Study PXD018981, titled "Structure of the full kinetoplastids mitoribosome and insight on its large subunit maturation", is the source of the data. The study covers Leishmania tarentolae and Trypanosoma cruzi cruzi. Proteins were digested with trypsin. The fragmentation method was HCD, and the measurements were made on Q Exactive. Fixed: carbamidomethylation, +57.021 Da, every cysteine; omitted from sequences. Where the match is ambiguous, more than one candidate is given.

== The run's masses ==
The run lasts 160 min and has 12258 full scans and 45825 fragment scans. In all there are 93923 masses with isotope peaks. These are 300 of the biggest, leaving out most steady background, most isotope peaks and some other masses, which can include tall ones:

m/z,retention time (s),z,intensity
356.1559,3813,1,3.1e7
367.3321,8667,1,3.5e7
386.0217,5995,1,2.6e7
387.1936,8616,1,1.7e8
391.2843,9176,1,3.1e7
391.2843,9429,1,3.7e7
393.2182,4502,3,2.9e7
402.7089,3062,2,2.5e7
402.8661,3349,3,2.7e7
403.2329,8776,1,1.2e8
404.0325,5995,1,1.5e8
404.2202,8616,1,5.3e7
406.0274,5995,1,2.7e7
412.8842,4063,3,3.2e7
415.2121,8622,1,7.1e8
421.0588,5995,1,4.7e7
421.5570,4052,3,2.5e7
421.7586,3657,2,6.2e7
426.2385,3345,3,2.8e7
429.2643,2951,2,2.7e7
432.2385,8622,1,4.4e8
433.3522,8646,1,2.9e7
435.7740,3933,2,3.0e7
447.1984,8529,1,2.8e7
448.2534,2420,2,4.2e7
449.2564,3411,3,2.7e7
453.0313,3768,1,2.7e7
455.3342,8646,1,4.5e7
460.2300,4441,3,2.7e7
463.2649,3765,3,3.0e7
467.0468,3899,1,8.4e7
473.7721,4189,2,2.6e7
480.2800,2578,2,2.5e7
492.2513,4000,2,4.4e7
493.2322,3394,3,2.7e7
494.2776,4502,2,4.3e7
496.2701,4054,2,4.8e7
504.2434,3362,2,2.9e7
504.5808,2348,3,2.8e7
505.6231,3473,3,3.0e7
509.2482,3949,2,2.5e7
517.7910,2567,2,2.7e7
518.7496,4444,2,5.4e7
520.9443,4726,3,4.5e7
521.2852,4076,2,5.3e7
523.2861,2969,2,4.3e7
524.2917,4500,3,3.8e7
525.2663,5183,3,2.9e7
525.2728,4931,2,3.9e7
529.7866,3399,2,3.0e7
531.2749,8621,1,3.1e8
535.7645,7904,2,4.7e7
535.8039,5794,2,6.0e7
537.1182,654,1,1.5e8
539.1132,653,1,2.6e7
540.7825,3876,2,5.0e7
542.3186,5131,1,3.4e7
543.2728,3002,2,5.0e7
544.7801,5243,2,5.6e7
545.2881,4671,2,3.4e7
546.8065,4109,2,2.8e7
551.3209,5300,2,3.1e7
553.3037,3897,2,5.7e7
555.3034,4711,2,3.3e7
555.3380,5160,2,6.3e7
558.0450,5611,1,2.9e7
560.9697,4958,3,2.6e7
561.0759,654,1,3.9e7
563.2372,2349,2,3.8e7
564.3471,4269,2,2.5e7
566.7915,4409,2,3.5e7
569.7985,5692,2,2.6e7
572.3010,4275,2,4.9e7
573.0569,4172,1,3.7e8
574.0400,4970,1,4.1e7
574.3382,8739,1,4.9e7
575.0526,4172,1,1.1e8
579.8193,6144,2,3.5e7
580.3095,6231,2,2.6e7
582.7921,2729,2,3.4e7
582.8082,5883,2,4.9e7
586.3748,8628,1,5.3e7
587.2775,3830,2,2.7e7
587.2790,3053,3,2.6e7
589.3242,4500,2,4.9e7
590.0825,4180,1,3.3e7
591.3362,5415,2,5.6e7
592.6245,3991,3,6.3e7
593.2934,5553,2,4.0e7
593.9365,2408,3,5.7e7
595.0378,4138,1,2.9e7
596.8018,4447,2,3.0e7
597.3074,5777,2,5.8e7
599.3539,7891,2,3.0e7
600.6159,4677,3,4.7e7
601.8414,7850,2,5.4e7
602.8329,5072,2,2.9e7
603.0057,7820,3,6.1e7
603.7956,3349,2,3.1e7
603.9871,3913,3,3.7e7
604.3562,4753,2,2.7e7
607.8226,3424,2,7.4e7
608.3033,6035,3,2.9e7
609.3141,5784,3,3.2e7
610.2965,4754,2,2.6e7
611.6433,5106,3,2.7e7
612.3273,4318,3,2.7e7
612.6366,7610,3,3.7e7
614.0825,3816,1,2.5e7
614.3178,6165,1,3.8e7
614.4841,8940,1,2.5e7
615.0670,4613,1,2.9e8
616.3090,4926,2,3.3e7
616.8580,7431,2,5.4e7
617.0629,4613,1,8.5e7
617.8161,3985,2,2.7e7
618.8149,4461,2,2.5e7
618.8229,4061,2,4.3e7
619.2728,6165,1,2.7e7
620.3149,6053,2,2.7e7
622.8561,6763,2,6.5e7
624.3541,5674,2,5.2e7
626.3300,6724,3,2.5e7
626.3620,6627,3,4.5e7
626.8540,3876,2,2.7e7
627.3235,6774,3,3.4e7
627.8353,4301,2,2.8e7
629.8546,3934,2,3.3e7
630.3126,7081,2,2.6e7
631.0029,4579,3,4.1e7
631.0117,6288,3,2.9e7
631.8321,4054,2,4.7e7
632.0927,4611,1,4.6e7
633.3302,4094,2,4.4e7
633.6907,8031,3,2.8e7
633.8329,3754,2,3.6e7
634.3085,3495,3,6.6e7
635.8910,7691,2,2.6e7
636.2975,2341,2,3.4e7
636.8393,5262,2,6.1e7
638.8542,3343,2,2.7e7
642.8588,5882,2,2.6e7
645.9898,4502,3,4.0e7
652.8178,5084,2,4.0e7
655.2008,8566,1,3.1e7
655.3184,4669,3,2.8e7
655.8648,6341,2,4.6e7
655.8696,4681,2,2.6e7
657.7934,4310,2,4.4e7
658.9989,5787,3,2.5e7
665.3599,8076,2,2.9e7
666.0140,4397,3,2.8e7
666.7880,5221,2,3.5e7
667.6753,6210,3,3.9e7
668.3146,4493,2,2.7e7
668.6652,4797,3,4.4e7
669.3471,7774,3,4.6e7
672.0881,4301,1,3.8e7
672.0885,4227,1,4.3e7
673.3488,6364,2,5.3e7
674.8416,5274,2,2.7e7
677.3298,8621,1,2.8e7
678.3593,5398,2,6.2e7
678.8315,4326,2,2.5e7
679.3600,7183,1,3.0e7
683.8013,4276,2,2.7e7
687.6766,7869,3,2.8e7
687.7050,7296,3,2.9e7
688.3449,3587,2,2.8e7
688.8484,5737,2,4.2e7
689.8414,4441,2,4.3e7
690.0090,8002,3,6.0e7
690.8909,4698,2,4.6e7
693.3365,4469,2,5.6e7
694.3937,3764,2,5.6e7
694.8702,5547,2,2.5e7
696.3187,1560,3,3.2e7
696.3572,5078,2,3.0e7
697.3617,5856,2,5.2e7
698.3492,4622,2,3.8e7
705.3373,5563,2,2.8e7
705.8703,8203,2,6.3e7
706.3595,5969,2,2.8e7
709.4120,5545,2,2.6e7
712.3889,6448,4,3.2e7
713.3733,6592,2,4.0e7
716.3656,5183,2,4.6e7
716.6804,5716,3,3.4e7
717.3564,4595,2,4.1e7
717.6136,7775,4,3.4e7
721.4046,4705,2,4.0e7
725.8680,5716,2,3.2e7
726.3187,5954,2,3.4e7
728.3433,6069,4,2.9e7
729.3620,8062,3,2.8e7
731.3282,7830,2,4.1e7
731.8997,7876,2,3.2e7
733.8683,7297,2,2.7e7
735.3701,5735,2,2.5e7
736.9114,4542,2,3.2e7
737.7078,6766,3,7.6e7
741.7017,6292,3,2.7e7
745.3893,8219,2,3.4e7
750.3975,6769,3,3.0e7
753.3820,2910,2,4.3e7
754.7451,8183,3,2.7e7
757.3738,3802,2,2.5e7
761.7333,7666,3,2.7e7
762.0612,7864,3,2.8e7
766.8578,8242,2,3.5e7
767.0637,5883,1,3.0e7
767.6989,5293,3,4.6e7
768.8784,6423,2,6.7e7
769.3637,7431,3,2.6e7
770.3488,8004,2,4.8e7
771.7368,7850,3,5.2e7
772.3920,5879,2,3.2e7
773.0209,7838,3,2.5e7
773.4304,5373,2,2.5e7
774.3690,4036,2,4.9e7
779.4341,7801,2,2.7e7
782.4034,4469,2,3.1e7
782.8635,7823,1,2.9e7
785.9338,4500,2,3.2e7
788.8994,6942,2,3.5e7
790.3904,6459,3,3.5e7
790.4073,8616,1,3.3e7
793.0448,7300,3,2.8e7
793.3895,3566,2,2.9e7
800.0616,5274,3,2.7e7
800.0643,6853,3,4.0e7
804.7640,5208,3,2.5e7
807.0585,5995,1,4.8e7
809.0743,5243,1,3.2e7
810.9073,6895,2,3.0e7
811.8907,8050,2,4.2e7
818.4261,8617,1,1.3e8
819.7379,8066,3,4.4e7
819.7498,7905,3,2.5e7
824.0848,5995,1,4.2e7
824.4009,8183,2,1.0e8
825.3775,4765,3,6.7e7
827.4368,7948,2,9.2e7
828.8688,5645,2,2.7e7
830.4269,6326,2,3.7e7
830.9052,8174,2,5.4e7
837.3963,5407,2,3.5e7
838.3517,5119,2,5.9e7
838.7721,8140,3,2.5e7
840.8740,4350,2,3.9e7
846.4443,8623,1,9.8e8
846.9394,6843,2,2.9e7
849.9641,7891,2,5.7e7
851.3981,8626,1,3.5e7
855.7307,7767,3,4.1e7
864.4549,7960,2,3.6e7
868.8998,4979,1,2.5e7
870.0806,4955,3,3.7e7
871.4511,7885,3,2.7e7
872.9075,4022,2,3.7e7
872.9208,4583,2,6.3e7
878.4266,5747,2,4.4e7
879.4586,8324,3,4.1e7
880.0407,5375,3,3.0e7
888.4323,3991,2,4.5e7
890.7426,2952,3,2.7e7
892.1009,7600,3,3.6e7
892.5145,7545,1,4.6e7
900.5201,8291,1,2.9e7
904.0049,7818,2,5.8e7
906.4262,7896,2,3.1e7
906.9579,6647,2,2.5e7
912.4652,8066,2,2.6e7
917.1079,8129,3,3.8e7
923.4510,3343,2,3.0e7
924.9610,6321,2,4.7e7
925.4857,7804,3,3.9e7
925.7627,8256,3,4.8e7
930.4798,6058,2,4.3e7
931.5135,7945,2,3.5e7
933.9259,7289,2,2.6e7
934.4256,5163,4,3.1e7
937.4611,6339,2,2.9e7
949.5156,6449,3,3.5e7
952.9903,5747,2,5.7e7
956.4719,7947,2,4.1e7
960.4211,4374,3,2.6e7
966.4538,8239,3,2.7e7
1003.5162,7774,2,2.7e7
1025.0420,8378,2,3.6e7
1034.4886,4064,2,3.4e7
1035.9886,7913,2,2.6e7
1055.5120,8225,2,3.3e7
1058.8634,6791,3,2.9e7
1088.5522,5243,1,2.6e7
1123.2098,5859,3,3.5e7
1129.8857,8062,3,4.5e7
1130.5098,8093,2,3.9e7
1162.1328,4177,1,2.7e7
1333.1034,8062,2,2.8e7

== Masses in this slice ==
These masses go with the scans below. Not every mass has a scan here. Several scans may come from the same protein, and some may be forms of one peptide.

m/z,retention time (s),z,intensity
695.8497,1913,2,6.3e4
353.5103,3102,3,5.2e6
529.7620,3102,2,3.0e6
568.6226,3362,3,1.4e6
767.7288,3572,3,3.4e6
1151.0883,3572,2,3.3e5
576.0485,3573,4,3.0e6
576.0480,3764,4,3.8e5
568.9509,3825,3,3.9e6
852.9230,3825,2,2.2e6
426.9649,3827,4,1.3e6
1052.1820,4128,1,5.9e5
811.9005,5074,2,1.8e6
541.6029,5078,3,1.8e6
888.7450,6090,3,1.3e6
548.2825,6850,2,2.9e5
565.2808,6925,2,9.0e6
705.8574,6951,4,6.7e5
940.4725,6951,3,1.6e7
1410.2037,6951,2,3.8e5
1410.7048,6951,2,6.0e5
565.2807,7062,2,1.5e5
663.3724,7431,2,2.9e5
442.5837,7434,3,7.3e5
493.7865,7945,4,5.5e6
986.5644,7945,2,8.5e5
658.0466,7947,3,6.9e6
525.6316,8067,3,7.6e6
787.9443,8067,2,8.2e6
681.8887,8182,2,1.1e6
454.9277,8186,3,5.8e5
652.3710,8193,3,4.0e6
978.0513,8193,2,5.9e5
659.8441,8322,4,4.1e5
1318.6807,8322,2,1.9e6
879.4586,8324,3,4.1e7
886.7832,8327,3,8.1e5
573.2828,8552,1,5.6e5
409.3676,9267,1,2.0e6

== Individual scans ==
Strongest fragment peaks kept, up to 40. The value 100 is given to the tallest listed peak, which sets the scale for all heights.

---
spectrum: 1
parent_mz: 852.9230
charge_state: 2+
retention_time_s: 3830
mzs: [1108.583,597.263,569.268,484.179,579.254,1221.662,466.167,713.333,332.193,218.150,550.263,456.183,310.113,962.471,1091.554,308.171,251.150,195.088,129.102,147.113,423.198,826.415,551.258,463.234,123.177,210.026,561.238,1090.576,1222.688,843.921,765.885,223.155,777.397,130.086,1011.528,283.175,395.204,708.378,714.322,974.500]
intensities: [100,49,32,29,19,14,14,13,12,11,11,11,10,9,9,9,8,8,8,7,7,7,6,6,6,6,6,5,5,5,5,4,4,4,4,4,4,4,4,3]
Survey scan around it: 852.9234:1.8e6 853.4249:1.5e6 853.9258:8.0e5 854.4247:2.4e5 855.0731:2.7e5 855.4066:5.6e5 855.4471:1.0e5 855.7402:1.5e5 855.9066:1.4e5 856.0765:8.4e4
Peptide call: SSN[+0.9840]GHLPGKIYSMNAK
Estimated confidence: 0.98
Source protein: Uncharacterized protein (LtaPh_0805500, A0A640KEM1)
Ions assigned:
147.113: y1
218.150: y2
332.193: y3
463.234: y4
550.263: y5
713.333: y6
826.415: y7
1011.528: y9
1108.583: y10
1221.662: y11
708.378: y13++
765.885: y14++
484.179: b5
597.263: b6
129.102: y1-H2O
130.086: y1-NH3
1090.576: y10-H2O
1091.554: y10-NH3
466.167: b5-H2O
579.254: b6-H2O
974.500: b10-H2O
456.183: a5
569.268: a6
843.921: prec-H2O++
195.088: internal GH
223.155: internal HL-CO
251.150: internal HL
283.175: internal PGK
308.171: internal GHL
310.113: internal N[+0.9840]GH
423.198: internal N[+0.9840]GHL

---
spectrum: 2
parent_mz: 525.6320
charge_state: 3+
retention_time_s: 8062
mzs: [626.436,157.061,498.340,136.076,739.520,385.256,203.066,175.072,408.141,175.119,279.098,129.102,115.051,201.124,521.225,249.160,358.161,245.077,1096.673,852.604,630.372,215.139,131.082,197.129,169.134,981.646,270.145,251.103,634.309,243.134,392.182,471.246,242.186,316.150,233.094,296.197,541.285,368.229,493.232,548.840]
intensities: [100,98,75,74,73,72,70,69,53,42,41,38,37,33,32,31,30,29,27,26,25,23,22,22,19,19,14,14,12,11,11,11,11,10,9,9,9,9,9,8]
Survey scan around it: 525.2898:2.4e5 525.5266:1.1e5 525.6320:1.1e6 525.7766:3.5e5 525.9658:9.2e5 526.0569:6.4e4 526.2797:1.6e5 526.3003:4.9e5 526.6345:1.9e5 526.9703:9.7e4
Peptide call: SDIYDELLKLPLR
Estimated confidence: 0.99
Source protein: Uncharacterized protein (LtaPh_0805500, A0A640KEM1)
Ions assigned:
175.119: y1
385.256: y3
498.340: y4
626.436: y5
739.520: y6
852.604: y7
981.646: y8
1096.673: y9
548.840: y9++
630.372: y10++
203.066: b2
316.150: b3
368.229: y3-NH3
175.072: a2
215.139: internal EL-CO
242.186: internal LK
243.134: internal EL
245.077: internal DE
251.103: internal YD-CO
279.098: internal YD
358.161: internal DEL
392.182: internal DIY
408.141: internal YDE
471.246: internal DELL
521.225: internal IYDE
136.076: imm. Y

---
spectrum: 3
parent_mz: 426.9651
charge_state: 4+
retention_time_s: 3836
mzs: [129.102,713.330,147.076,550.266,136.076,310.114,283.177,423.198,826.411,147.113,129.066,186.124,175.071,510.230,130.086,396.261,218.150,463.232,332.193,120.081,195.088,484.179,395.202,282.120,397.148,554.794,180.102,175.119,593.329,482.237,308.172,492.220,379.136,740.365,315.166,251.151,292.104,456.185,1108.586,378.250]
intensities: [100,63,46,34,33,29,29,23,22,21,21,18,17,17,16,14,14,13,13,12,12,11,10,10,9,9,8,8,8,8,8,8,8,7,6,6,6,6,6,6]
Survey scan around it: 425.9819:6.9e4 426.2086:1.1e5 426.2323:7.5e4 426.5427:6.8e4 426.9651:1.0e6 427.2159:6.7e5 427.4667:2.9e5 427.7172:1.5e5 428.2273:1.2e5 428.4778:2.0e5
Same neutral mass as scan 1, at another charge and at about the same time. Recurring here: scan 1's y1, y2, y3, y4, y5, y6, y7 and y10.
Peptide call: SSN[+0.9840]GHLPGKIYSMNAK
Estimated confidence: 0.90
Source protein: Uncharacterized protein (LtaPh_0805500, A0A640KEM1)
Ions assigned:
147.113: y1
218.150: y2
332.193: y3
463.232: y4
550.266: y5
713.330: y6
826.411: y7
1108.586: y10
554.794: y10++
175.071: b2
484.179: b5
129.102: y1-H2O
130.086: y1-NH3
315.166: y3-NH3
147.076: a2
456.185: a5
186.124: internal GK
195.088: internal GH
251.151: internal HL
283.177: internal PGK
308.172: internal GHL
310.114: internal N[+0.9840]GH
396.261: internal LPGK
397.148: internal SN[+0.9840]GH
423.198: internal N[+0.9840]GHL
136.076: imm. Y

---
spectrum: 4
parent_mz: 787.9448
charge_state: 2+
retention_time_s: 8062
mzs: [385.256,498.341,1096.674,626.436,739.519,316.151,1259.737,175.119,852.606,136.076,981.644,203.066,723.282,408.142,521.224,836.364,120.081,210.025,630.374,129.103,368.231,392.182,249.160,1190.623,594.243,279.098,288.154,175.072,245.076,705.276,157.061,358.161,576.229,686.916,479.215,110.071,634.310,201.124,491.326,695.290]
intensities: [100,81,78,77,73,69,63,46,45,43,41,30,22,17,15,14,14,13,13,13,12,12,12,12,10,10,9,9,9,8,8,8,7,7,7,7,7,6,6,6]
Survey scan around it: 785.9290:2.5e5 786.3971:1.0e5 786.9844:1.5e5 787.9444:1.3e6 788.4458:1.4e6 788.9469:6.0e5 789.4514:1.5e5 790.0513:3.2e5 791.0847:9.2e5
Same neutral mass as scan 2, at another charge and at about the same time. Shared peaks include scan 2's y3, y4, y5, y6, y7, y8, y9 and y10++.
Peptide call: SDIYDELLKLPLR
Estimated confidence: 0.99
Source protein: Uncharacterized protein (LtaPh_0805500, A0A640KEM1)
Ions assigned:
175.119: y1
385.256: y3
498.341: y4
626.436: y5
739.519: y6
852.606: y7
981.644: y8
491.326: y8++
1096.674: y9
1259.737: y10
630.374: y10++
686.916: y11++
203.066: b2
316.151: b3
479.215: b4
594.243: b5
723.282: b6
836.364: b7
1190.623: b10
368.231: y3-NH3
576.229: b5-H2O
705.276: b6-H2O
175.072: a2
288.154: a3
695.290: a6
245.076: internal DE
279.098: internal YD
358.161: internal DEL
392.182: internal DIY
408.142: internal YDE
521.224: internal IYDE
136.076: imm. Y

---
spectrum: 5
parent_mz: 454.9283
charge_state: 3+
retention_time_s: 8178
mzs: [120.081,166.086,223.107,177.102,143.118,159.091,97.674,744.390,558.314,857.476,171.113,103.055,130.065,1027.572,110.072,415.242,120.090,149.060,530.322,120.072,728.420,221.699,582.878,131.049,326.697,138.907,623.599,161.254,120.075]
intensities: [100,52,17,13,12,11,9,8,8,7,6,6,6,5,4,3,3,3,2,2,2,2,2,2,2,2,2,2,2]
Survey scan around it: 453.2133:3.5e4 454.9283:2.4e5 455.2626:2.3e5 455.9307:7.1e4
Peptide call: AVLHHWLLGLGF
Estimated confidence: 0.99
Source protein: Uncharacterized protein (LtaPh_0805500, A0A640KEM1)
Ions assigned:
166.086: y1
223.107: y2
171.113: b2
558.314: b5
744.390: b6
857.476: b7
1027.572: b9
143.118: a2
530.322: a5
110.072: imm. H
120.081: imm. F
159.091: imm. W

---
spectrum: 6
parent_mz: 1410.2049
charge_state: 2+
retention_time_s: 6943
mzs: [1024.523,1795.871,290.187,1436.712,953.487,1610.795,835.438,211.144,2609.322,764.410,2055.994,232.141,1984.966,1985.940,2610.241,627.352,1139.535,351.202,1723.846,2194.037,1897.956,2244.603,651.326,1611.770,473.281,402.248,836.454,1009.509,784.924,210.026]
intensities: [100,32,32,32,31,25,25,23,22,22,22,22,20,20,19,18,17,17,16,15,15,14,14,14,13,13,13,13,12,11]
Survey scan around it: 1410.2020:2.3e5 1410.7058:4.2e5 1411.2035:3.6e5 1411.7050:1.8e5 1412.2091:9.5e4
Peptide call: LPPGVYHASSSLSSPSLDAPGYYAVAGR
Estimated confidence: 0.99
Source protein: Uncharacterized protein (LtaPh_0805500, A0A640KEM1)
Ions assigned:
232.141: y2
402.248: y4
473.281: y5
953.487: y9
1024.523: y10
1139.535: y11
1436.712: y14
1610.795: y16
1723.846: y17
1897.956: y19
1984.966: y20
2055.994: y21
211.144: b2
627.352: b6
764.410: b7
835.438: b8
1009.509: b10
1795.871: b18
290.187: b3-H2O
351.202: internal PPGV
651.326: internal PPGVYH

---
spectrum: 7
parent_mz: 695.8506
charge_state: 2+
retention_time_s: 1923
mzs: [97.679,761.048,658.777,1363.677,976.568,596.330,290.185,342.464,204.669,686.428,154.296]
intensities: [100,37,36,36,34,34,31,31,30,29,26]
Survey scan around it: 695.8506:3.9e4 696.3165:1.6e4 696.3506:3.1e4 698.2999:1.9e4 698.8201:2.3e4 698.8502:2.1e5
Peptide call: MCYLHAVDILR
Estimated confidence: 0.50
Source protein: REH2 DRSM domain-containing protein (C3747_6g429, A0A2V2XIA3, Trypanosoma cruzi), if the peptide is right
Ions assigned:
686.428: y6

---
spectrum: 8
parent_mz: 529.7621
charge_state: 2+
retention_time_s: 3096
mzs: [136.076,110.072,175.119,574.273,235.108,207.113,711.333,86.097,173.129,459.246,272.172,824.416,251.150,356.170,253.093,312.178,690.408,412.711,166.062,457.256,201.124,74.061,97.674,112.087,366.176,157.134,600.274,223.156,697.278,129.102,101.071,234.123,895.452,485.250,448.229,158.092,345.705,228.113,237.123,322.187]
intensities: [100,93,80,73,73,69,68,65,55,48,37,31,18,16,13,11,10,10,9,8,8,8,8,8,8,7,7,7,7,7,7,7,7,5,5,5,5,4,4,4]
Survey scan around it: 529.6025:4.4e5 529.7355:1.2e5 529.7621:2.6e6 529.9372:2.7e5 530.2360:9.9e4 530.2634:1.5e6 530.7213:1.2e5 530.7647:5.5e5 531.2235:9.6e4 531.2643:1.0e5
Peptide call: YALHDFHR
Estimated confidence: 0.99
Source protein: Uncharacterized protein (LtaPh_0805500, A0A640KEM1)
Ions assigned:
175.119: y1
312.178: y2
459.246: y3
574.273: y4
711.333: y5
356.170: y5++
824.416: y6
412.711: y6++
895.452: y7
448.229: y7++
235.108: b2
485.250: b4
600.274: b5
158.092: y1-NH3
234.123: b4-H2O++
207.113: a2
457.256: a4
223.156: internal LH-CO
251.150: internal LH
253.093: internal HD
322.187: internal ALH
366.176: internal LHD
86.097: imm. L/I
110.072: imm. H
112.087: imm. R-NH3
136.076: imm. Y

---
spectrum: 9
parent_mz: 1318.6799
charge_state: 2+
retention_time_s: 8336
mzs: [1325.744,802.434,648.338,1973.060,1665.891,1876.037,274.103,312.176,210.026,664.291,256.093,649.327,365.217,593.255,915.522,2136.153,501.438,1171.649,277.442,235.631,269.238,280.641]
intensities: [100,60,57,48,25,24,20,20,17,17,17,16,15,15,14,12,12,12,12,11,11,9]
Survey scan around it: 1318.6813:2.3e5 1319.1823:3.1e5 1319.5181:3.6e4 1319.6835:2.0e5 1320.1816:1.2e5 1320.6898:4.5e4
Peptide call: DSAVGYAPPLGPADPVDVIPFFVHR
Estimated confidence: 0.90
Source protein: Uncharacterized protein (LtaPh_0805500, A0A640KEM1)
Ions assigned:
312.176: y2
802.434: y6
915.522: y7
1325.744: y11
1665.891: y15
1973.060: y18
274.103: b3
593.255: b6
664.291: b7
256.093: b3-H2O
365.217: internal PPLG

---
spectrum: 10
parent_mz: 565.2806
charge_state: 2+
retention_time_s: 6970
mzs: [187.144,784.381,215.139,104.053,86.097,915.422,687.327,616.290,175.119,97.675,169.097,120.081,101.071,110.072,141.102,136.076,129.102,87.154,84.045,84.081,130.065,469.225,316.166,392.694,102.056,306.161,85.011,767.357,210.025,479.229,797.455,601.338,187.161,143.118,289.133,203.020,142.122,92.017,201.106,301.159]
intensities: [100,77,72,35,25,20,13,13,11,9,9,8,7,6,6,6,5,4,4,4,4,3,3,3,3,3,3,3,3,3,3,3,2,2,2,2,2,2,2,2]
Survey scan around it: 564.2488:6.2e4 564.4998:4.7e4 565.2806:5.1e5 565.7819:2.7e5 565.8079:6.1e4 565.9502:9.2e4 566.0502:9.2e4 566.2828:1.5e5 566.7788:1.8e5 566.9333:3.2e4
Peptide call: TLMPAFYMR
Estimated confidence: 0.99
Source protein: Uncharacterized protein (LtaPh_0805500, A0A640KEM1)
Ions assigned:
175.119: y1
306.161: y2
469.225: y3
616.290: y4
687.327: y5
784.381: y6
392.694: y6++
915.422: y7
215.139: b2
289.133: y2-NH3
767.357: y6-NH3
187.144: a2
141.102: internal PA-CO
169.097: internal PA
316.166: internal PAF
479.229: internal PAFY
86.097: imm. L/I
104.053: imm. M
120.081: imm. F
136.076: imm. Y

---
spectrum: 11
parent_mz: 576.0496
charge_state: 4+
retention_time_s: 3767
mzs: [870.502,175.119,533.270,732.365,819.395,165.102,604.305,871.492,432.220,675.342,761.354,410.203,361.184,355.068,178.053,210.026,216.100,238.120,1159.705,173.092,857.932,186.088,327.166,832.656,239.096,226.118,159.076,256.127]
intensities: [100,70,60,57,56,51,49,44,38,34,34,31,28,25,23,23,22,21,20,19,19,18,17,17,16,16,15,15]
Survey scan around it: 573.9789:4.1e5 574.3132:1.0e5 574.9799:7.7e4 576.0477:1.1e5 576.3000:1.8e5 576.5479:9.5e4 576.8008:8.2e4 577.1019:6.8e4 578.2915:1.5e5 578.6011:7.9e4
Peptide call: LQAHIHAVPGTATNASGAATAGER
Estimated confidence: 0.90
Source protein: Uncharacterized protein (LtaPh_0805500, A0A640KEM1)
Ions assigned:
175.119: y1
361.184: y3
432.220: y4
533.270: y5
604.305: y6
675.342: y7
732.365: y8
819.395: y9
410.203: y9++
870.502: b8
159.076: internal GT
173.092: internal TA
186.088: internal NA
216.100: internal TN
238.120: internal PGT-H2O
256.127: internal PGT
327.166: internal PGTA

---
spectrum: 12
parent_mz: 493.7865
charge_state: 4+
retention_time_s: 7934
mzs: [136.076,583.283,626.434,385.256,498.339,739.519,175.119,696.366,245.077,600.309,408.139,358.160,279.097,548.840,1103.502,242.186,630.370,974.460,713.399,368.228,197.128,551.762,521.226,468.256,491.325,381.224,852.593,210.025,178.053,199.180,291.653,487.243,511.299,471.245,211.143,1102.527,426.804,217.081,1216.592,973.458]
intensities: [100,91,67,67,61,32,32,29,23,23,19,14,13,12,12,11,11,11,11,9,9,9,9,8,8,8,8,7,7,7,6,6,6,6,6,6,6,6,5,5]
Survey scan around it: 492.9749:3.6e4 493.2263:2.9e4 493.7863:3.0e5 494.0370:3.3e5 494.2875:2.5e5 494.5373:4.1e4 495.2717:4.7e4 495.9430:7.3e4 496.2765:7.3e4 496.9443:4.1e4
Against scan 4, this peptide measures about 397.24 Da heavier. Shared peaks include that scan's y1, y3, y4, y5, y6, y8++ and y10++. Shifted by that mass: scan 4's b2 to 600.309 (b5 here), b3 to 713.399 (b6 here).
Peptide call: QLRSDIYDELLKLPLR
Estimated confidence: 0.99
Source protein: Uncharacterized protein (LtaPh_0805500, A0A640KEM1)
Ions assigned:
175.119: y1
385.256: y3
498.339: y4
626.434: y5
739.519: y6
426.804: y7++
491.325: y8++
548.840: y9++
630.370: y10++
600.309: b5
713.399: b6
368.228: y3-NH3
381.224: b3-NH3
468.256: b4-NH3
583.283: b5-NH3
291.653: b5-H2O++
696.366: b6-NH3
974.460: b8-NH3
487.243: b8-H2O++
1103.502: b9-NH3
551.762: b9-H2O++
1216.592: b10-NH3
211.143: internal LP
217.081: internal DE-CO
242.186: internal LK
245.077: internal DE
279.097: internal YD
358.160: internal DEL
408.139: internal YDE
471.245: internal DELL
521.226: internal IYDE
136.076: imm. Y

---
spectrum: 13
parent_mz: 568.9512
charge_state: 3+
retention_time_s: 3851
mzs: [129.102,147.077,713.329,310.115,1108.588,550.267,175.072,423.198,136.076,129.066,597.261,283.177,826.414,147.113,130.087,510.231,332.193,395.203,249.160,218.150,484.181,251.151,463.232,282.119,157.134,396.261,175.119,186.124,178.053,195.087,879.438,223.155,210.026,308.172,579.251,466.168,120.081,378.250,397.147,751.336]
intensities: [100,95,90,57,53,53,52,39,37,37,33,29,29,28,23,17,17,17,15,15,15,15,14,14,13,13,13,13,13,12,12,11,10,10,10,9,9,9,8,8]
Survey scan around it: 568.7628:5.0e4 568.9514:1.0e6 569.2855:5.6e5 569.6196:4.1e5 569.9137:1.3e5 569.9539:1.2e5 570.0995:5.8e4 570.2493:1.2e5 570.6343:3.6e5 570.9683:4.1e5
Same neutral mass as scan 1, at another charge and at about the same time. The peaks in common include that scan's y1, y2, y3, y4, y5, y6, y7 and y10.
Peptide call: SSN[+0.9840]GHLPGKIYSMNAK
Estimated confidence: 0.95
Source protein: Uncharacterized protein (LtaPh_0805500, A0A640KEM1)
Ions assigned:
147.113: y1
218.150: y2
332.193: y3
463.232: y4
550.267: y5
713.329: y6
826.414: y7
1108.588: y10
175.072: b2
484.181: b5
597.261: b6
751.336: b8
879.438: b9
129.102: y1-H2O
130.087: y1-NH3
466.168: b5-H2O
579.251: b6-H2O
147.077: a2
186.124: internal GK
195.087: internal GH
223.155: internal HL-CO
251.151: internal HL
283.177: internal PGK
308.172: internal GHL
310.115: internal N[+0.9840]GH
396.261: internal LPGK
397.147: internal SN[+0.9840]GH
423.198: internal N[+0.9840]GHL
136.076: imm. Y

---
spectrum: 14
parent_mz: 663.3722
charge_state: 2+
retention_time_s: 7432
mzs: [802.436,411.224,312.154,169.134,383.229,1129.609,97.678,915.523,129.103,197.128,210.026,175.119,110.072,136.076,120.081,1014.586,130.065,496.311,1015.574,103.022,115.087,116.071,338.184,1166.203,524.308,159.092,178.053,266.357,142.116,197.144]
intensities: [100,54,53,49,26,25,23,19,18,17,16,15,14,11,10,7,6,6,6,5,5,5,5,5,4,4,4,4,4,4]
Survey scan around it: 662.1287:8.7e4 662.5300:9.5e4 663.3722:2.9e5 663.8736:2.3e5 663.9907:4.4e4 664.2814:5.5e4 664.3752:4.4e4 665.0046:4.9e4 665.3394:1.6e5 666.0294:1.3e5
Peptide call: PVDVIPFFVHR
Estimated confidence: 0.99
Source protein: Uncharacterized protein (LtaPh_0805500, A0A640KEM1)
Ions assigned:
175.119: y1
802.436: y6
915.523: y7
1129.609: y9
197.128: b2
312.154: b3
411.224: b4
524.308: b5
169.134: a2
383.229: a4
496.311: a5
110.072: imm. H
120.081: imm. F

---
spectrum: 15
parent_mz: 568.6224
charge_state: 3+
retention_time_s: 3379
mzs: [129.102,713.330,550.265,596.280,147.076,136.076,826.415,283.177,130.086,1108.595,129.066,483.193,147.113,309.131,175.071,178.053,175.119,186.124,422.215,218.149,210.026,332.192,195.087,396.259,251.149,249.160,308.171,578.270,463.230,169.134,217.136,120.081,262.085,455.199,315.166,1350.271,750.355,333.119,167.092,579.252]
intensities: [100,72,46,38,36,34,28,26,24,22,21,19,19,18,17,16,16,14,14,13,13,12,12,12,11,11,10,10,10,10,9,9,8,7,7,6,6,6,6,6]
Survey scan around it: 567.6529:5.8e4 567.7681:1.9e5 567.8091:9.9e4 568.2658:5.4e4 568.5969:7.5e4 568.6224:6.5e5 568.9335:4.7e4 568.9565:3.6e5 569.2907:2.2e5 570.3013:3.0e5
Relative to scan 3, the neutral mass is about 0.99 Da lighter. Recurring here: scan 3's y1, y2, y3, y4, y5, y6, y7 and y10. Shifted by that mass: that scan's b5 to 483.193.
Peptide call: SSNGHLPGKIYSMNAK
Estimated confidence: 0.99
Source protein: Uncharacterized protein (LtaPh_0805500, A0A640KEM1)
Ions assigned:
147.113: y1
218.149: y2
332.192: y3
463.230: y4
550.265: y5
713.330: y6
826.415: y7
1108.595: y10
175.071: b2
483.193: b5
596.280: b6
750.355: b8
129.102: y1-H2O
130.086: y1-NH3
315.166: y3-NH3
578.270: b6-H2O
579.252: b6-NH3
147.076: a2
455.199: a5
167.092: internal GH-CO
186.124: internal GK
195.087: internal GH
251.149: internal HL
283.177: internal PGK
308.171: internal GHL
309.131: internal NGH
333.119: internal SMN
396.259: internal LPGK
422.215: internal NGHL
136.076: imm. Y

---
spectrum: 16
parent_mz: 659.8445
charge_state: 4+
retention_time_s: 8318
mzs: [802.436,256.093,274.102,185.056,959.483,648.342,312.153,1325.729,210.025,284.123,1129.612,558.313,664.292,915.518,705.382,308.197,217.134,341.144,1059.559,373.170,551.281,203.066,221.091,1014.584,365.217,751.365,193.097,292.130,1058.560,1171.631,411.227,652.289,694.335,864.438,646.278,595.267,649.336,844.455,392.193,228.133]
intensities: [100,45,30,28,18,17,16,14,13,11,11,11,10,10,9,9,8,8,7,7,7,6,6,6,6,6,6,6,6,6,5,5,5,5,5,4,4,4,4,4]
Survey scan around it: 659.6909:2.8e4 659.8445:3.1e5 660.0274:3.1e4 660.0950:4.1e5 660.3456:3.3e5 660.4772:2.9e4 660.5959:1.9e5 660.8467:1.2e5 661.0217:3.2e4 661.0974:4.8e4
Same neutral mass as scan 9, in a different charge state and at about the same time. Recurring here: scan 9's b3, b7, y6, y7 and y11.
Peptide call: DSAVGYAPPLGPADPVDVIPFFVHR
Estimated confidence: 0.90
Source protein: Uncharacterized protein (LtaPh_0805500, A0A640KEM1)
Ions assigned:
558.313: y4
705.382: y5
802.436: y6
915.518: y7
1014.584: y8
1129.612: y9
1325.729: y11
203.066: b2
274.102: b3
373.170: b4
664.292: b7
185.056: b2-H2O
256.093: b3-H2O
646.278: b7-H2O
193.097: internal GY-CO
221.091: internal GY
228.133: internal AVG
284.123: internal PAD
292.130: internal GYA
308.197: internal PPL
312.153: internal DPV
341.144: internal GPAD
365.217: internal PPLG
392.193: internal PFF
551.281: internal PLGPAD
595.267: internal PADPVD

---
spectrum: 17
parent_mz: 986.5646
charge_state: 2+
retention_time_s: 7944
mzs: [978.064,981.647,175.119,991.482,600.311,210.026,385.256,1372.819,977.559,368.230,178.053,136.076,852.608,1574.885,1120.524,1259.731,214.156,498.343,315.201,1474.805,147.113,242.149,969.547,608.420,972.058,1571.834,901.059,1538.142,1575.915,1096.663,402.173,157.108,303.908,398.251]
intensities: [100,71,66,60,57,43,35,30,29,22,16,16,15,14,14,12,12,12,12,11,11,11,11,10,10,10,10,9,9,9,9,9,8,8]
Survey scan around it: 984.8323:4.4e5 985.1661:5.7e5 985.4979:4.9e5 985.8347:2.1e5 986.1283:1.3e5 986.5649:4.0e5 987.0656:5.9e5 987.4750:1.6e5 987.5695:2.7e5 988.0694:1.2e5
The same neutral mass as scan 12, in a different charge state and at about the same time. Recurring here: scan 12's b5, y1, y3 and y4.
Peptide call: QLRSDIYDELLKLPLR
Estimated confidence: 0.99
Source protein: Uncharacterized protein (LtaPh_0805500, A0A640KEM1)
Ions assigned:
175.119: y1
385.256: y3
498.343: y4
852.608: y7
981.647: y8
1096.663: y9
1259.731: y10
1372.819: y11
1574.885: y13
242.149: b2
398.251: b3
600.311: b5
991.482: b8
1120.524: b9
1474.805: b12
157.108: y1-H2O
368.230: y3-NH3
214.156: a2
977.559: prec-H2O++
978.064: prec-NH3++
136.076: imm. Y

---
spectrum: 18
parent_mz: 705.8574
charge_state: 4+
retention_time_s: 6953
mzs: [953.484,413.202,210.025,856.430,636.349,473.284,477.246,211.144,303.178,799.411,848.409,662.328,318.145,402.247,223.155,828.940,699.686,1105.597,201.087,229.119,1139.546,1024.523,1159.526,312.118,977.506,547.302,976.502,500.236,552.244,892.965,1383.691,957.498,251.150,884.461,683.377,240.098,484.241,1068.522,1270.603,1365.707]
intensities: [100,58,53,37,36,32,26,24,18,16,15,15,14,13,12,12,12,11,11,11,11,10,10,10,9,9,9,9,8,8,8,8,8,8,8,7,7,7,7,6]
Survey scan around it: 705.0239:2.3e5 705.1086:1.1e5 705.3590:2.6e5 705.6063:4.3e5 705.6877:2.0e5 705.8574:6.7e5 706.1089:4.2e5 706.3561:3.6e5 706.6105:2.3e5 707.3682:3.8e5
Peptide call: LPPGVYHASSSLSSPSLDAPGYYAVAGR selected as M+1
Estimated confidence: 0.90
Source protein: Uncharacterized protein (LtaPh_0805500, A0A640KEM1)
Ions assigned:
303.178: y3
402.247: y4
473.284: y5
636.349: y6
799.411: y7
856.430: y8
953.484: y9
477.246: y9++
1024.523: y10
1139.546: y11
211.144: b2
1383.691: b14
229.119: internal LD
318.145: internal PGY
413.202: internal PSLD
484.241: internal PSLDA
552.244: internal PGYYA

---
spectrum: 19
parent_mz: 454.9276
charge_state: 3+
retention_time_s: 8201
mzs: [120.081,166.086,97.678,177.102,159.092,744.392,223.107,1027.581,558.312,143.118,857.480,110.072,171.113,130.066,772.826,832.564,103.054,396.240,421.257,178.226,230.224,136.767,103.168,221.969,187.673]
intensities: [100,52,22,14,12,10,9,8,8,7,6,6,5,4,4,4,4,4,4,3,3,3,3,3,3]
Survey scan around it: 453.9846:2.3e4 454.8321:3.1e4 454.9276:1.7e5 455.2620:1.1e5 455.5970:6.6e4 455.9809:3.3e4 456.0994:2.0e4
The same precursor as scan 5 and at about the same time. Shared peaks include that scan's b2, b5, b6, b7, b9, y1 and y2.
Peptide call: AVLHHWLLGLGF
Estimated confidence: 0.99
Source protein: Uncharacterized protein (LtaPh_0805500, A0A640KEM1)
Ions assigned:
166.086: y1
223.107: y2
171.113: b2
421.257: b4
558.312: b5
744.392: b6
857.480: b7
1027.581: b9
143.118: a2
110.072: imm. H
120.081: imm. F
159.092: imm. W

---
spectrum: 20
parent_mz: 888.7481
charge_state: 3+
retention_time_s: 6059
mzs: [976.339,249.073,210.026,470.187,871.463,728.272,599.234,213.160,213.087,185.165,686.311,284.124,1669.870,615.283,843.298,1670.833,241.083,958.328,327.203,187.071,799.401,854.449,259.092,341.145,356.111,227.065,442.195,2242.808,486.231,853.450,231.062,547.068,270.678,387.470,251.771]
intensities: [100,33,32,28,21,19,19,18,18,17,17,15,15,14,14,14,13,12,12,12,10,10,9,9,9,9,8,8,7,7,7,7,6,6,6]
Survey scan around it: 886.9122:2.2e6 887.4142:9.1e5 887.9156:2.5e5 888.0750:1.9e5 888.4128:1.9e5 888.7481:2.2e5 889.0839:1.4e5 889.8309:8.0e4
Peptide call: no confident match

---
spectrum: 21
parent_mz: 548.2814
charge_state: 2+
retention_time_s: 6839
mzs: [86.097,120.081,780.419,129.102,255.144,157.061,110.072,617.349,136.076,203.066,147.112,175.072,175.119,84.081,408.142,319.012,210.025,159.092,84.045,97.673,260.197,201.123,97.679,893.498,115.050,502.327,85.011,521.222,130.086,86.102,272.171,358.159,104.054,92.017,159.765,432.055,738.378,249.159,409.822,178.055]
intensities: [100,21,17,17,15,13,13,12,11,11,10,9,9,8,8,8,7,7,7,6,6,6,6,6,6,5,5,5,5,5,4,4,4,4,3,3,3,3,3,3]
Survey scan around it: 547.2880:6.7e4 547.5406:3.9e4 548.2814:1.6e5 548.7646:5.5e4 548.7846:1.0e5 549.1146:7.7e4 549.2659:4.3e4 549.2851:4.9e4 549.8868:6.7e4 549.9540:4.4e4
Relative to scan 2, this peptide measures about 479.33 Da lighter. Shared peaks include that scan's b2. Moved by the same mass: that scan's y5 to 147.112 (y1 here), y6 to 260.197 (y2 here), y8 to 502.327 (y4 here), y9 to 617.349 (y5 here).
Peptide call: SDIYDELLK
Estimated confidence: 0.99
Source protein: Uncharacterized protein (LtaPh_0805500, A0A640KEM1)
Ions assigned:
147.112: y1
260.197: y2
502.327: y4
617.349: y5
780.419: y6
893.498: y7
203.066: b2
129.102: y1-H2O
130.086: y1-NH3
175.072: a2
358.159: internal DEL
408.142: internal YDE
521.222: internal IYDE
84.045: imm. E-H2O
84.081: imm. K-NH3
86.097: imm. L/I
136.076: imm. Y

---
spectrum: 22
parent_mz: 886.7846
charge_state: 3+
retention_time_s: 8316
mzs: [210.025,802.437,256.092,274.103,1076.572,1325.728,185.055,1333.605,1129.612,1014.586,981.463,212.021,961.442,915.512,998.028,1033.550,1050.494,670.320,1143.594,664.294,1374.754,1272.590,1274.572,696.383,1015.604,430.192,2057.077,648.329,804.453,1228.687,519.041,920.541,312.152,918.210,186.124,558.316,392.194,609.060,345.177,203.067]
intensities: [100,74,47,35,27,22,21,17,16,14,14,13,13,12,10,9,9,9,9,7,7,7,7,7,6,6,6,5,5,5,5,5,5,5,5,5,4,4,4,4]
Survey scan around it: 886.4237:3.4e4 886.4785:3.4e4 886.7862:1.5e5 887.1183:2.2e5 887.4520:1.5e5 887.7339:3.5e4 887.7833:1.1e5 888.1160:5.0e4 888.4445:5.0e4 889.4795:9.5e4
Against scan 16, this peptide measures about 21.98 Da heavier. Recurring here: scan 16's b3, b7, y4, y6, y7, y8, y9 and y11.
Peptide call: DSAVGYAPPLGPADPVDVIPFFVHR plus a sodium ion in place of a proton (+21.982 Da), site not determined
Estimated confidence: 0.90
Source protein: Uncharacterized protein (LtaPh_0805500, A0A640KEM1)
Ions assigned:
558.316: y4
802.437: y6
915.512: y7
1014.586: y8
1129.612: y9
1228.687: y10
1325.728: y11
998.028: y18++
1033.550: y19++
1143.594: y21++
203.067: b2
274.103: b3
430.192: b5
664.294: b7
1333.605: b14
185.055: b2-H2O
256.092: b3-H2O
392.194: internal PFF

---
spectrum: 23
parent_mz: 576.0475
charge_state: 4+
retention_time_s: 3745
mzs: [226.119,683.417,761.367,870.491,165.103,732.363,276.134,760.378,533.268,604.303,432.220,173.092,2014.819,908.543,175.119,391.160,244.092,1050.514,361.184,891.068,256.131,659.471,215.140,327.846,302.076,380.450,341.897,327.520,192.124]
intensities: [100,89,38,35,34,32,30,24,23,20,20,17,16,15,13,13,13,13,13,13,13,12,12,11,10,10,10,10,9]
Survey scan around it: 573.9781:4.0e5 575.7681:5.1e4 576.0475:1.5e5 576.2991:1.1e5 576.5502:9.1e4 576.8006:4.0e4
The same precursor as scan 11 and at about the same time. Shared peaks include that scan's b8, y1, y3, y4, y5, y6 and y8.
Peptide call: LQAHIHAVPGTATNASGAATAGER
Estimated confidence: 0.90
Source protein: Uncharacterized protein (LtaPh_0805500, A0A640KEM1)
Ions assigned:
175.119: y1
361.184: y3
432.220: y4
533.268: y5
604.303: y6
732.363: y8
870.491: b8
256.131: internal PGT

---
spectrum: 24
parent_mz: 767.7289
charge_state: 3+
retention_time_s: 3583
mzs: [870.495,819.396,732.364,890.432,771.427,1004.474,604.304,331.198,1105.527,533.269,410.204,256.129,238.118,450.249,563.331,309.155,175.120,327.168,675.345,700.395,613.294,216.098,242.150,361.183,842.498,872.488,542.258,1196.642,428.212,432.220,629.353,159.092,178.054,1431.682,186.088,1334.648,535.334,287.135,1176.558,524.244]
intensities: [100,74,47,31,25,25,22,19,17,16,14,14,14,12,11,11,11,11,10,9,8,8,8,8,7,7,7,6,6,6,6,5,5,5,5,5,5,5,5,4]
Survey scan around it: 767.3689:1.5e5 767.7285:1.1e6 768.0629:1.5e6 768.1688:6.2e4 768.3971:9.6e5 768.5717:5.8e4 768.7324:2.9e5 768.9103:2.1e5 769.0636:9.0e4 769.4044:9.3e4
Same neutral mass as scan 23, at another charge, but 3 min earlier. Recurring here: scan 23's b8, y1, y3, y4, y5, y6 and y8.
Peptide call: LQAHIHAVPGTATNASGAATAGER
Estimated confidence: 0.99
Source protein: Uncharacterized protein (LtaPh_0805500, A0A640KEM1)
Ions assigned:
175.120: y1
361.183: y3
432.220: y4
533.269: y5
604.304: y6
675.345: y7
732.364: y8
819.396: y9
410.204: y9++
890.432: y10
1004.474: y11
1105.527: y12
1176.558: y13
1334.648: y15
1431.682: y16
242.150: b2
450.249: b4
563.331: b5
700.395: b6
771.427: b7
870.495: b8
1196.642: b12
287.135: y2-NH3
535.334: a5
842.498: a8
186.088: internal NA
216.098: internal TN
238.118: internal PGT-H2O
256.129: internal PGT
327.168: internal PGTA
428.212: internal PGTAT
542.258: internal PGTATN

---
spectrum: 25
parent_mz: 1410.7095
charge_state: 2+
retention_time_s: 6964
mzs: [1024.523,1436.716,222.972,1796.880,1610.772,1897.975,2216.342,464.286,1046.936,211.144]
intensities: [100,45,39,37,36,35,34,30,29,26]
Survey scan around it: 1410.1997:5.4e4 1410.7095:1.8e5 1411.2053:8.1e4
Peptide call: LPPGVYHASSSLSSPSLDAPGYYAVAGR selected as M+1
Estimated confidence: 0.60
Source protein: Uncharacterized protein (LtaPh_0805500, A0A640KEM1), if the peptide is right
Ions assigned:
1024.523: y10
1436.716: y14
1610.772: y16
211.144: b2
464.286: b5

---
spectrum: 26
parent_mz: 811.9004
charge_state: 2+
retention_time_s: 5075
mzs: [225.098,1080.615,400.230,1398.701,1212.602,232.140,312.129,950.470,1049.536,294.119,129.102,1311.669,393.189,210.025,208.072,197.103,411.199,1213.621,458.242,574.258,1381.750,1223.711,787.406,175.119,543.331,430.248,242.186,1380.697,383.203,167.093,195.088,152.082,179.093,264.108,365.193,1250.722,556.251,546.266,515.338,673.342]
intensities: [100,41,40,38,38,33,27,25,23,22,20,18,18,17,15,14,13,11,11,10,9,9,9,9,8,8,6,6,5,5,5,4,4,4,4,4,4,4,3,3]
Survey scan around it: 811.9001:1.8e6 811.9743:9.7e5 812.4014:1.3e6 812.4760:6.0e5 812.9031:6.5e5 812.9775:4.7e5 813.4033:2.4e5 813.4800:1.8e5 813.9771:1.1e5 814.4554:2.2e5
Peptide call: SHSVYVYNVNLDGR
Estimated confidence: 0.99
Source protein: Uncharacterized protein (LtaPh_0805500, A0A640KEM1)
Ions assigned:
175.119: y1
232.140: y2
787.406: y7
950.470: y8
1049.536: y9
1212.602: y10
1311.669: y11
1398.701: y12
225.098: b2
312.129: b3
411.199: b4
574.258: b5
1380.697: y12-H2O
294.119: b3-H2O
393.189: b4-H2O
556.251: b5-H2O
197.103: a2
383.203: a4
546.266: a5

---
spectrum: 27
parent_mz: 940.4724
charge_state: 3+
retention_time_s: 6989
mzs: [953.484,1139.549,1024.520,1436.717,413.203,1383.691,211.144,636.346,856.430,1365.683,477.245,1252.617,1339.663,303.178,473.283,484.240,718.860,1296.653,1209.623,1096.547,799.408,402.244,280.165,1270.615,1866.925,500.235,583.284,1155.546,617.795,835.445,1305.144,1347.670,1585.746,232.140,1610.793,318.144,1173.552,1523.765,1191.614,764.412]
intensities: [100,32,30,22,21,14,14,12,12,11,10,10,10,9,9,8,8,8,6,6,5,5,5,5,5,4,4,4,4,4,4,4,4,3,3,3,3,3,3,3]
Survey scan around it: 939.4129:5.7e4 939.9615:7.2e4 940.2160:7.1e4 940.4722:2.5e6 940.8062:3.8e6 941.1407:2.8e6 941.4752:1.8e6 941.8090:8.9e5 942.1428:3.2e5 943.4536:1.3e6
The same neutral mass as scan 6, in a different charge state. Shared peaks include that scan's y2, y4, y5, y9, y10, y11, y14 and y16.
Peptide call: LPPGVYHASSSLSSPSLDAPGYYAVAGR
Estimated confidence: 0.99
Source protein: Uncharacterized protein (LtaPh_0805500, A0A640KEM1)
Ions assigned:
232.140: y2
303.178: y3
402.244: y4
473.283: y5
636.346: y6
799.408: y7
856.430: y8
953.484: y9
477.245: y9++
1024.520: y10
1139.549: y11
1339.663: y13
1436.717: y14
718.860: y14++
1610.793: y16
1305.144: y26++
211.144: b2
764.412: b7
835.445: b8
1096.547: b11
1209.623: b12
1296.653: b13
1383.691: b14
1866.925: b19
1191.614: b12-H2O
1365.683: b14-H2O
318.144: internal PGY
413.203: internal PSLD
484.240: internal PSLDA

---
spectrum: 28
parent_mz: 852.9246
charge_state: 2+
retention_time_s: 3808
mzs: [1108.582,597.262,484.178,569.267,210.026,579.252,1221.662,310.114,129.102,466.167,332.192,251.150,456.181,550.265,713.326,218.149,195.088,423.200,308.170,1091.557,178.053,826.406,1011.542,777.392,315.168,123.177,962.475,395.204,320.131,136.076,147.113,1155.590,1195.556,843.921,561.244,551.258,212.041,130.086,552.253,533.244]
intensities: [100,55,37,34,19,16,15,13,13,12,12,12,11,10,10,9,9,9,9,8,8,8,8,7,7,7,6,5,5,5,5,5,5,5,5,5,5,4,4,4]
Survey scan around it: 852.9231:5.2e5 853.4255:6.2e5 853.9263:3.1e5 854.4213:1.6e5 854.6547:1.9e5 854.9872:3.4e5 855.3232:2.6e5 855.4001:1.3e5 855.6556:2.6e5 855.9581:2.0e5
Same neutral mass as scan 13, at another charge. Shared peaks include scan 13's b6, y1, y2, y3, y5, y6, y7 and y10.
Peptide call: SSN[+0.9840]GHLPGKIYSMNAK
Estimated confidence: 0.90
Source protein: Uncharacterized protein (LtaPh_0805500, A0A640KEM1)
Ions assigned:
147.113: y1
218.149: y2
332.192: y3
550.265: y5
713.326: y6
826.406: y7
1108.582: y10
1221.662: y11
484.178: b5
597.262: b6
129.102: y1-H2O
130.086: y1-NH3
315.168: y3-NH3
533.244: y5-NH3
1091.557: y10-NH3
466.167: b5-H2O
579.252: b6-H2O
456.181: a5
569.267: a6
843.921: prec-H2O++
195.088: internal GH
251.150: internal HL
308.170: internal GHL
310.114: internal N[+0.9840]GH
423.200: internal N[+0.9840]GHL
136.076: imm. Y

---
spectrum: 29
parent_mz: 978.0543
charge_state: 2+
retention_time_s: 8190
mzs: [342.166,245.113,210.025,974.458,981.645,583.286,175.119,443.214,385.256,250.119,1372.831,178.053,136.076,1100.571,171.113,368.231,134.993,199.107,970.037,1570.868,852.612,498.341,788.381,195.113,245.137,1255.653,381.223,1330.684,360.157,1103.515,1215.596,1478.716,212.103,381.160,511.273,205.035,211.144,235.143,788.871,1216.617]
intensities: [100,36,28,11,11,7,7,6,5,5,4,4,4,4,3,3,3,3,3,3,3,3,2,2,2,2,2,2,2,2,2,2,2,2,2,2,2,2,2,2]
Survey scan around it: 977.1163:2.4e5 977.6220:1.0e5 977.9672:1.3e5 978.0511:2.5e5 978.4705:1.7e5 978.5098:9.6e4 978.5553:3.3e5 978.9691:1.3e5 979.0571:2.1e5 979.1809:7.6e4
Against scan 17, the neutral mass is about 17.02 Da lighter. The peaks in common include that scan's y1, y3, y4, y7, y8 and y11. Moved by the same mass: that scan's b3 to 381.223, b5 to 583.286, b8 to 974.458, b9 to 1103.515.
Peptide call: [-17.0265]-QLRSDIYDELLKLPLR
Estimated confidence: 0.90
Source protein: Uncharacterized protein (LtaPh_0805500, A0A640KEM1)
Ions assigned:
175.119: y1
385.256: y3
498.341: y4
852.612: y7
981.645: y8
1372.831: y11
381.223: b3
583.286: b5
974.458: b8
1103.515: b9
1570.868: b13
368.231: y3-NH3
136.076: imm. Y

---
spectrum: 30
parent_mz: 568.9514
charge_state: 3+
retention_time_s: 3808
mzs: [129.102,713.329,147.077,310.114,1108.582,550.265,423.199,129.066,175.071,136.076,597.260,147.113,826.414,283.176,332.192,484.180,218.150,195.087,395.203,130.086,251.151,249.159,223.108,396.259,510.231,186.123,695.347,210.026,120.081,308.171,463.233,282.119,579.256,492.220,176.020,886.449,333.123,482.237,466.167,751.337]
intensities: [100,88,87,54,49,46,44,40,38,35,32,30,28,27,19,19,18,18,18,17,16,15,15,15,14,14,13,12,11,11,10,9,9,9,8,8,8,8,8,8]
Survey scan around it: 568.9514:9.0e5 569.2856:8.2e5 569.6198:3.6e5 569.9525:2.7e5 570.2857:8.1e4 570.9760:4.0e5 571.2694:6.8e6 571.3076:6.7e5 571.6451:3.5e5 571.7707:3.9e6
Same precursor as scan 13. Shared peaks include that scan's y1, y2, y3, y4, y5, y6, y7 and y10.
Peptide call: SSN[+0.9840]GHLPGKIYSMNAK
Estimated confidence: 0.95
Source protein: Uncharacterized protein (LtaPh_0805500, A0A640KEM1)
Ions assigned:
147.113: y1
218.150: y2
332.192: y3
463.233: y4
550.265: y5
713.329: y6
826.414: y7
1108.582: y10
175.071: b2
484.180: b5
597.260: b6
751.337: b8
129.102: y1-H2O
130.086: y1-NH3
466.167: b5-H2O
579.256: b6-H2O
147.077: a2
186.123: internal GK
195.087: internal GH
251.151: internal HL
283.176: internal PGK
308.171: internal GHL
310.114: internal N[+0.9840]GH
333.123: internal SMN
396.259: internal LPGK
423.199: internal N[+0.9840]GHL
136.076: imm. Y

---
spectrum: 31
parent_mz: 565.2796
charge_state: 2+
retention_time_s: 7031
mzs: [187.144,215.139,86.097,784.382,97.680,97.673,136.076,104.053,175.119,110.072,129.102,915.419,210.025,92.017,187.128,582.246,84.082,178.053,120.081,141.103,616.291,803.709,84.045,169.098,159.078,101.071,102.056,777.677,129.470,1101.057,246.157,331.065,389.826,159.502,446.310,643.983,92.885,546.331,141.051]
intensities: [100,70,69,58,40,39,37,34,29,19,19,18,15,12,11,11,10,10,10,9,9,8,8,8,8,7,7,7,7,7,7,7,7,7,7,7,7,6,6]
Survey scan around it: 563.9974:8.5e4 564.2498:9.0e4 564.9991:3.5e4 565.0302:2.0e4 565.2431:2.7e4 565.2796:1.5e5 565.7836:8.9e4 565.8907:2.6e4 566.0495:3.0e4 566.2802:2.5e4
Same precursor as scan 10. Shared peaks include that scan's b2, y1, y4, y6 and y7.
Peptide call: TLMPAFYMR
Estimated confidence: 0.99
Source protein: Uncharacterized protein (LtaPh_0805500, A0A640KEM1)
Ions assigned:
175.119: y1
616.291: y4
784.382: y6
915.419: y7
215.139: b2
187.144: a2
141.103: internal PA-CO
169.098: internal PA
86.097: imm. L/I
104.053: imm. M
120.081: imm. F
136.076: imm. Y

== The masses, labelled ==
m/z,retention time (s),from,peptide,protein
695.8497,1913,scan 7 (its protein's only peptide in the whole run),MCYLHAVDILR (uncertain),"REH2 DRSM domain-containing protein (A0A2V2XIA3), if the peptide is right (rests on one peptide)"
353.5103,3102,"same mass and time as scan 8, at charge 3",YALHDFHR,Uncharacterized protein (A0A640KEM1)
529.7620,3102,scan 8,YALHDFHR,Uncharacterized protein (A0A640KEM1)
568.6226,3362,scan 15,SSNGHLPGKIYSMNAK,Uncharacterized protein (A0A640KEM1)
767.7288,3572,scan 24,LQAHIHAVPGTATNASGAATAGER,Uncharacterized protein (A0A640KEM1)
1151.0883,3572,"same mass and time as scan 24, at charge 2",LQAHIHAVPGTATNASGAATAGER,Uncharacterized protein (A0A640KEM1)
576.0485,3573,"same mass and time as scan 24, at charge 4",LQAHIHAVPGTATNASGAATAGER,Uncharacterized protein (A0A640KEM1)
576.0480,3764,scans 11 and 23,LQAHIHAVPGTATNASGAATAGER,Uncharacterized protein (A0A640KEM1)
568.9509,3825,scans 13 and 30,SSN[+0.9840]GHLPGKIYSMNAK,Uncharacterized protein (A0A640KEM1)
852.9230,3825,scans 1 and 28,SSN[+0.9840]GHLPGKIYSMNAK,Uncharacterized protein (A0A640KEM1)
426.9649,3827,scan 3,SSN[+0.9840]GHLPGKIYSMNAK,Uncharacterized protein (A0A640KEM1)
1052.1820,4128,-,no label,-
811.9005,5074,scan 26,SHSVYVYNVNLDGR,Uncharacterized protein (A0A640KEM1)
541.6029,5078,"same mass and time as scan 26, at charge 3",SHSVYVYNVNLDGR,Uncharacterized protein (A0A640KEM1)
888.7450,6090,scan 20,no label,-
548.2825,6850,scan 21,SDIYDELLK,Uncharacterized protein (A0A640KEM1)
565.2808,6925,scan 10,TLMPAFYMR,Uncharacterized protein (A0A640KEM1)
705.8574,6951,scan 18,LPPGVYHASSSLSSPSLDAPGYYAVAGR selected as M+1,Uncharacterized protein (A0A640KEM1)
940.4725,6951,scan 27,LPPGVYHASSSLSSPSLDAPGYYAVAGR,Uncharacterized protein (A0A640KEM1)
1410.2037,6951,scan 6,LPPGVYHASSSLSSPSLDAPGYYAVAGR,Uncharacterized protein (A0A640KEM1)
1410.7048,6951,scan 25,LPPGVYHASSSLSSPSLDAPGYYAVAGR selected as M+1 (uncertain),"Uncharacterized protein (A0A640KEM1), if the peptide is right"
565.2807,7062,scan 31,TLMPAFYMR,Uncharacterized protein (A0A640KEM1)
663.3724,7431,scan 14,PVDVIPFFVHR,Uncharacterized protein (A0A640KEM1)
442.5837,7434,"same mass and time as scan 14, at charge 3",PVDVIPFFVHR,Uncharacterized protein (A0A640KEM1)
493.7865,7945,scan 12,QLRSDIYDELLKLPLR,Uncharacterized protein (A0A640KEM1)
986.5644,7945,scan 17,QLRSDIYDELLKLPLR,Uncharacterized protein (A0A640KEM1)
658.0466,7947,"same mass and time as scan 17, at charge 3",QLRSDIYDELLKLPLR,Uncharacterized protein (A0A640KEM1)
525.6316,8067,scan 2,SDIYDELLKLPLR,Uncharacterized protein (A0A640KEM1)
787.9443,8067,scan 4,SDIYDELLKLPLR,Uncharacterized protein (A0A640KEM1)
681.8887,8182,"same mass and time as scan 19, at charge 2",AVLHHWLLGLGF,Uncharacterized protein (A0A640KEM1)
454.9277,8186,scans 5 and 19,AVLHHWLLGLGF,Uncharacterized protein (A0A640KEM1)
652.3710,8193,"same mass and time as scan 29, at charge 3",[-17.0265]-QLRSDIYDELLKLPLR,Uncharacterized protein (A0A640KEM1)
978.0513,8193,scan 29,[-17.0265]-QLRSDIYDELLKLPLR,Uncharacterized protein (A0A640KEM1)
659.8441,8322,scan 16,DSAVGYAPPLGPADPVDVIPFFVHR,Uncharacterized protein (A0A640KEM1)
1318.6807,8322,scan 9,DSAVGYAPPLGPADPVDVIPFFVHR,Uncharacterized protein (A0A640KEM1)
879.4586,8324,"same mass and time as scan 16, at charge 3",DSAVGYAPPLGPADPVDVIPFFVHR,Uncharacterized protein (A0A640KEM1)
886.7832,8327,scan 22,"DSAVGYAPPLGPADPVDVIPFFVHR, carrying a sodium ion in place of a proton (+21.982 Da) at an undetermined site",Uncharacterized protein (A0A640KEM1)
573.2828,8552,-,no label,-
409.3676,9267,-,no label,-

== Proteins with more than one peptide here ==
- Scans 1, 2, 3, 4, 5, 6, 8, 9, 10, 11, 12, 13, 14, 15, 16, 17, 18, 19, 21, 22, 23, 24, 26, 27, 28, 29, 30 and 31: 12 peptides of Uncharacterized protein (LtaPh_0805500, A0A640KEM1). These scans cover residues 98-223 and 251-276 of its 276 residues. Scan 25 may belong here too.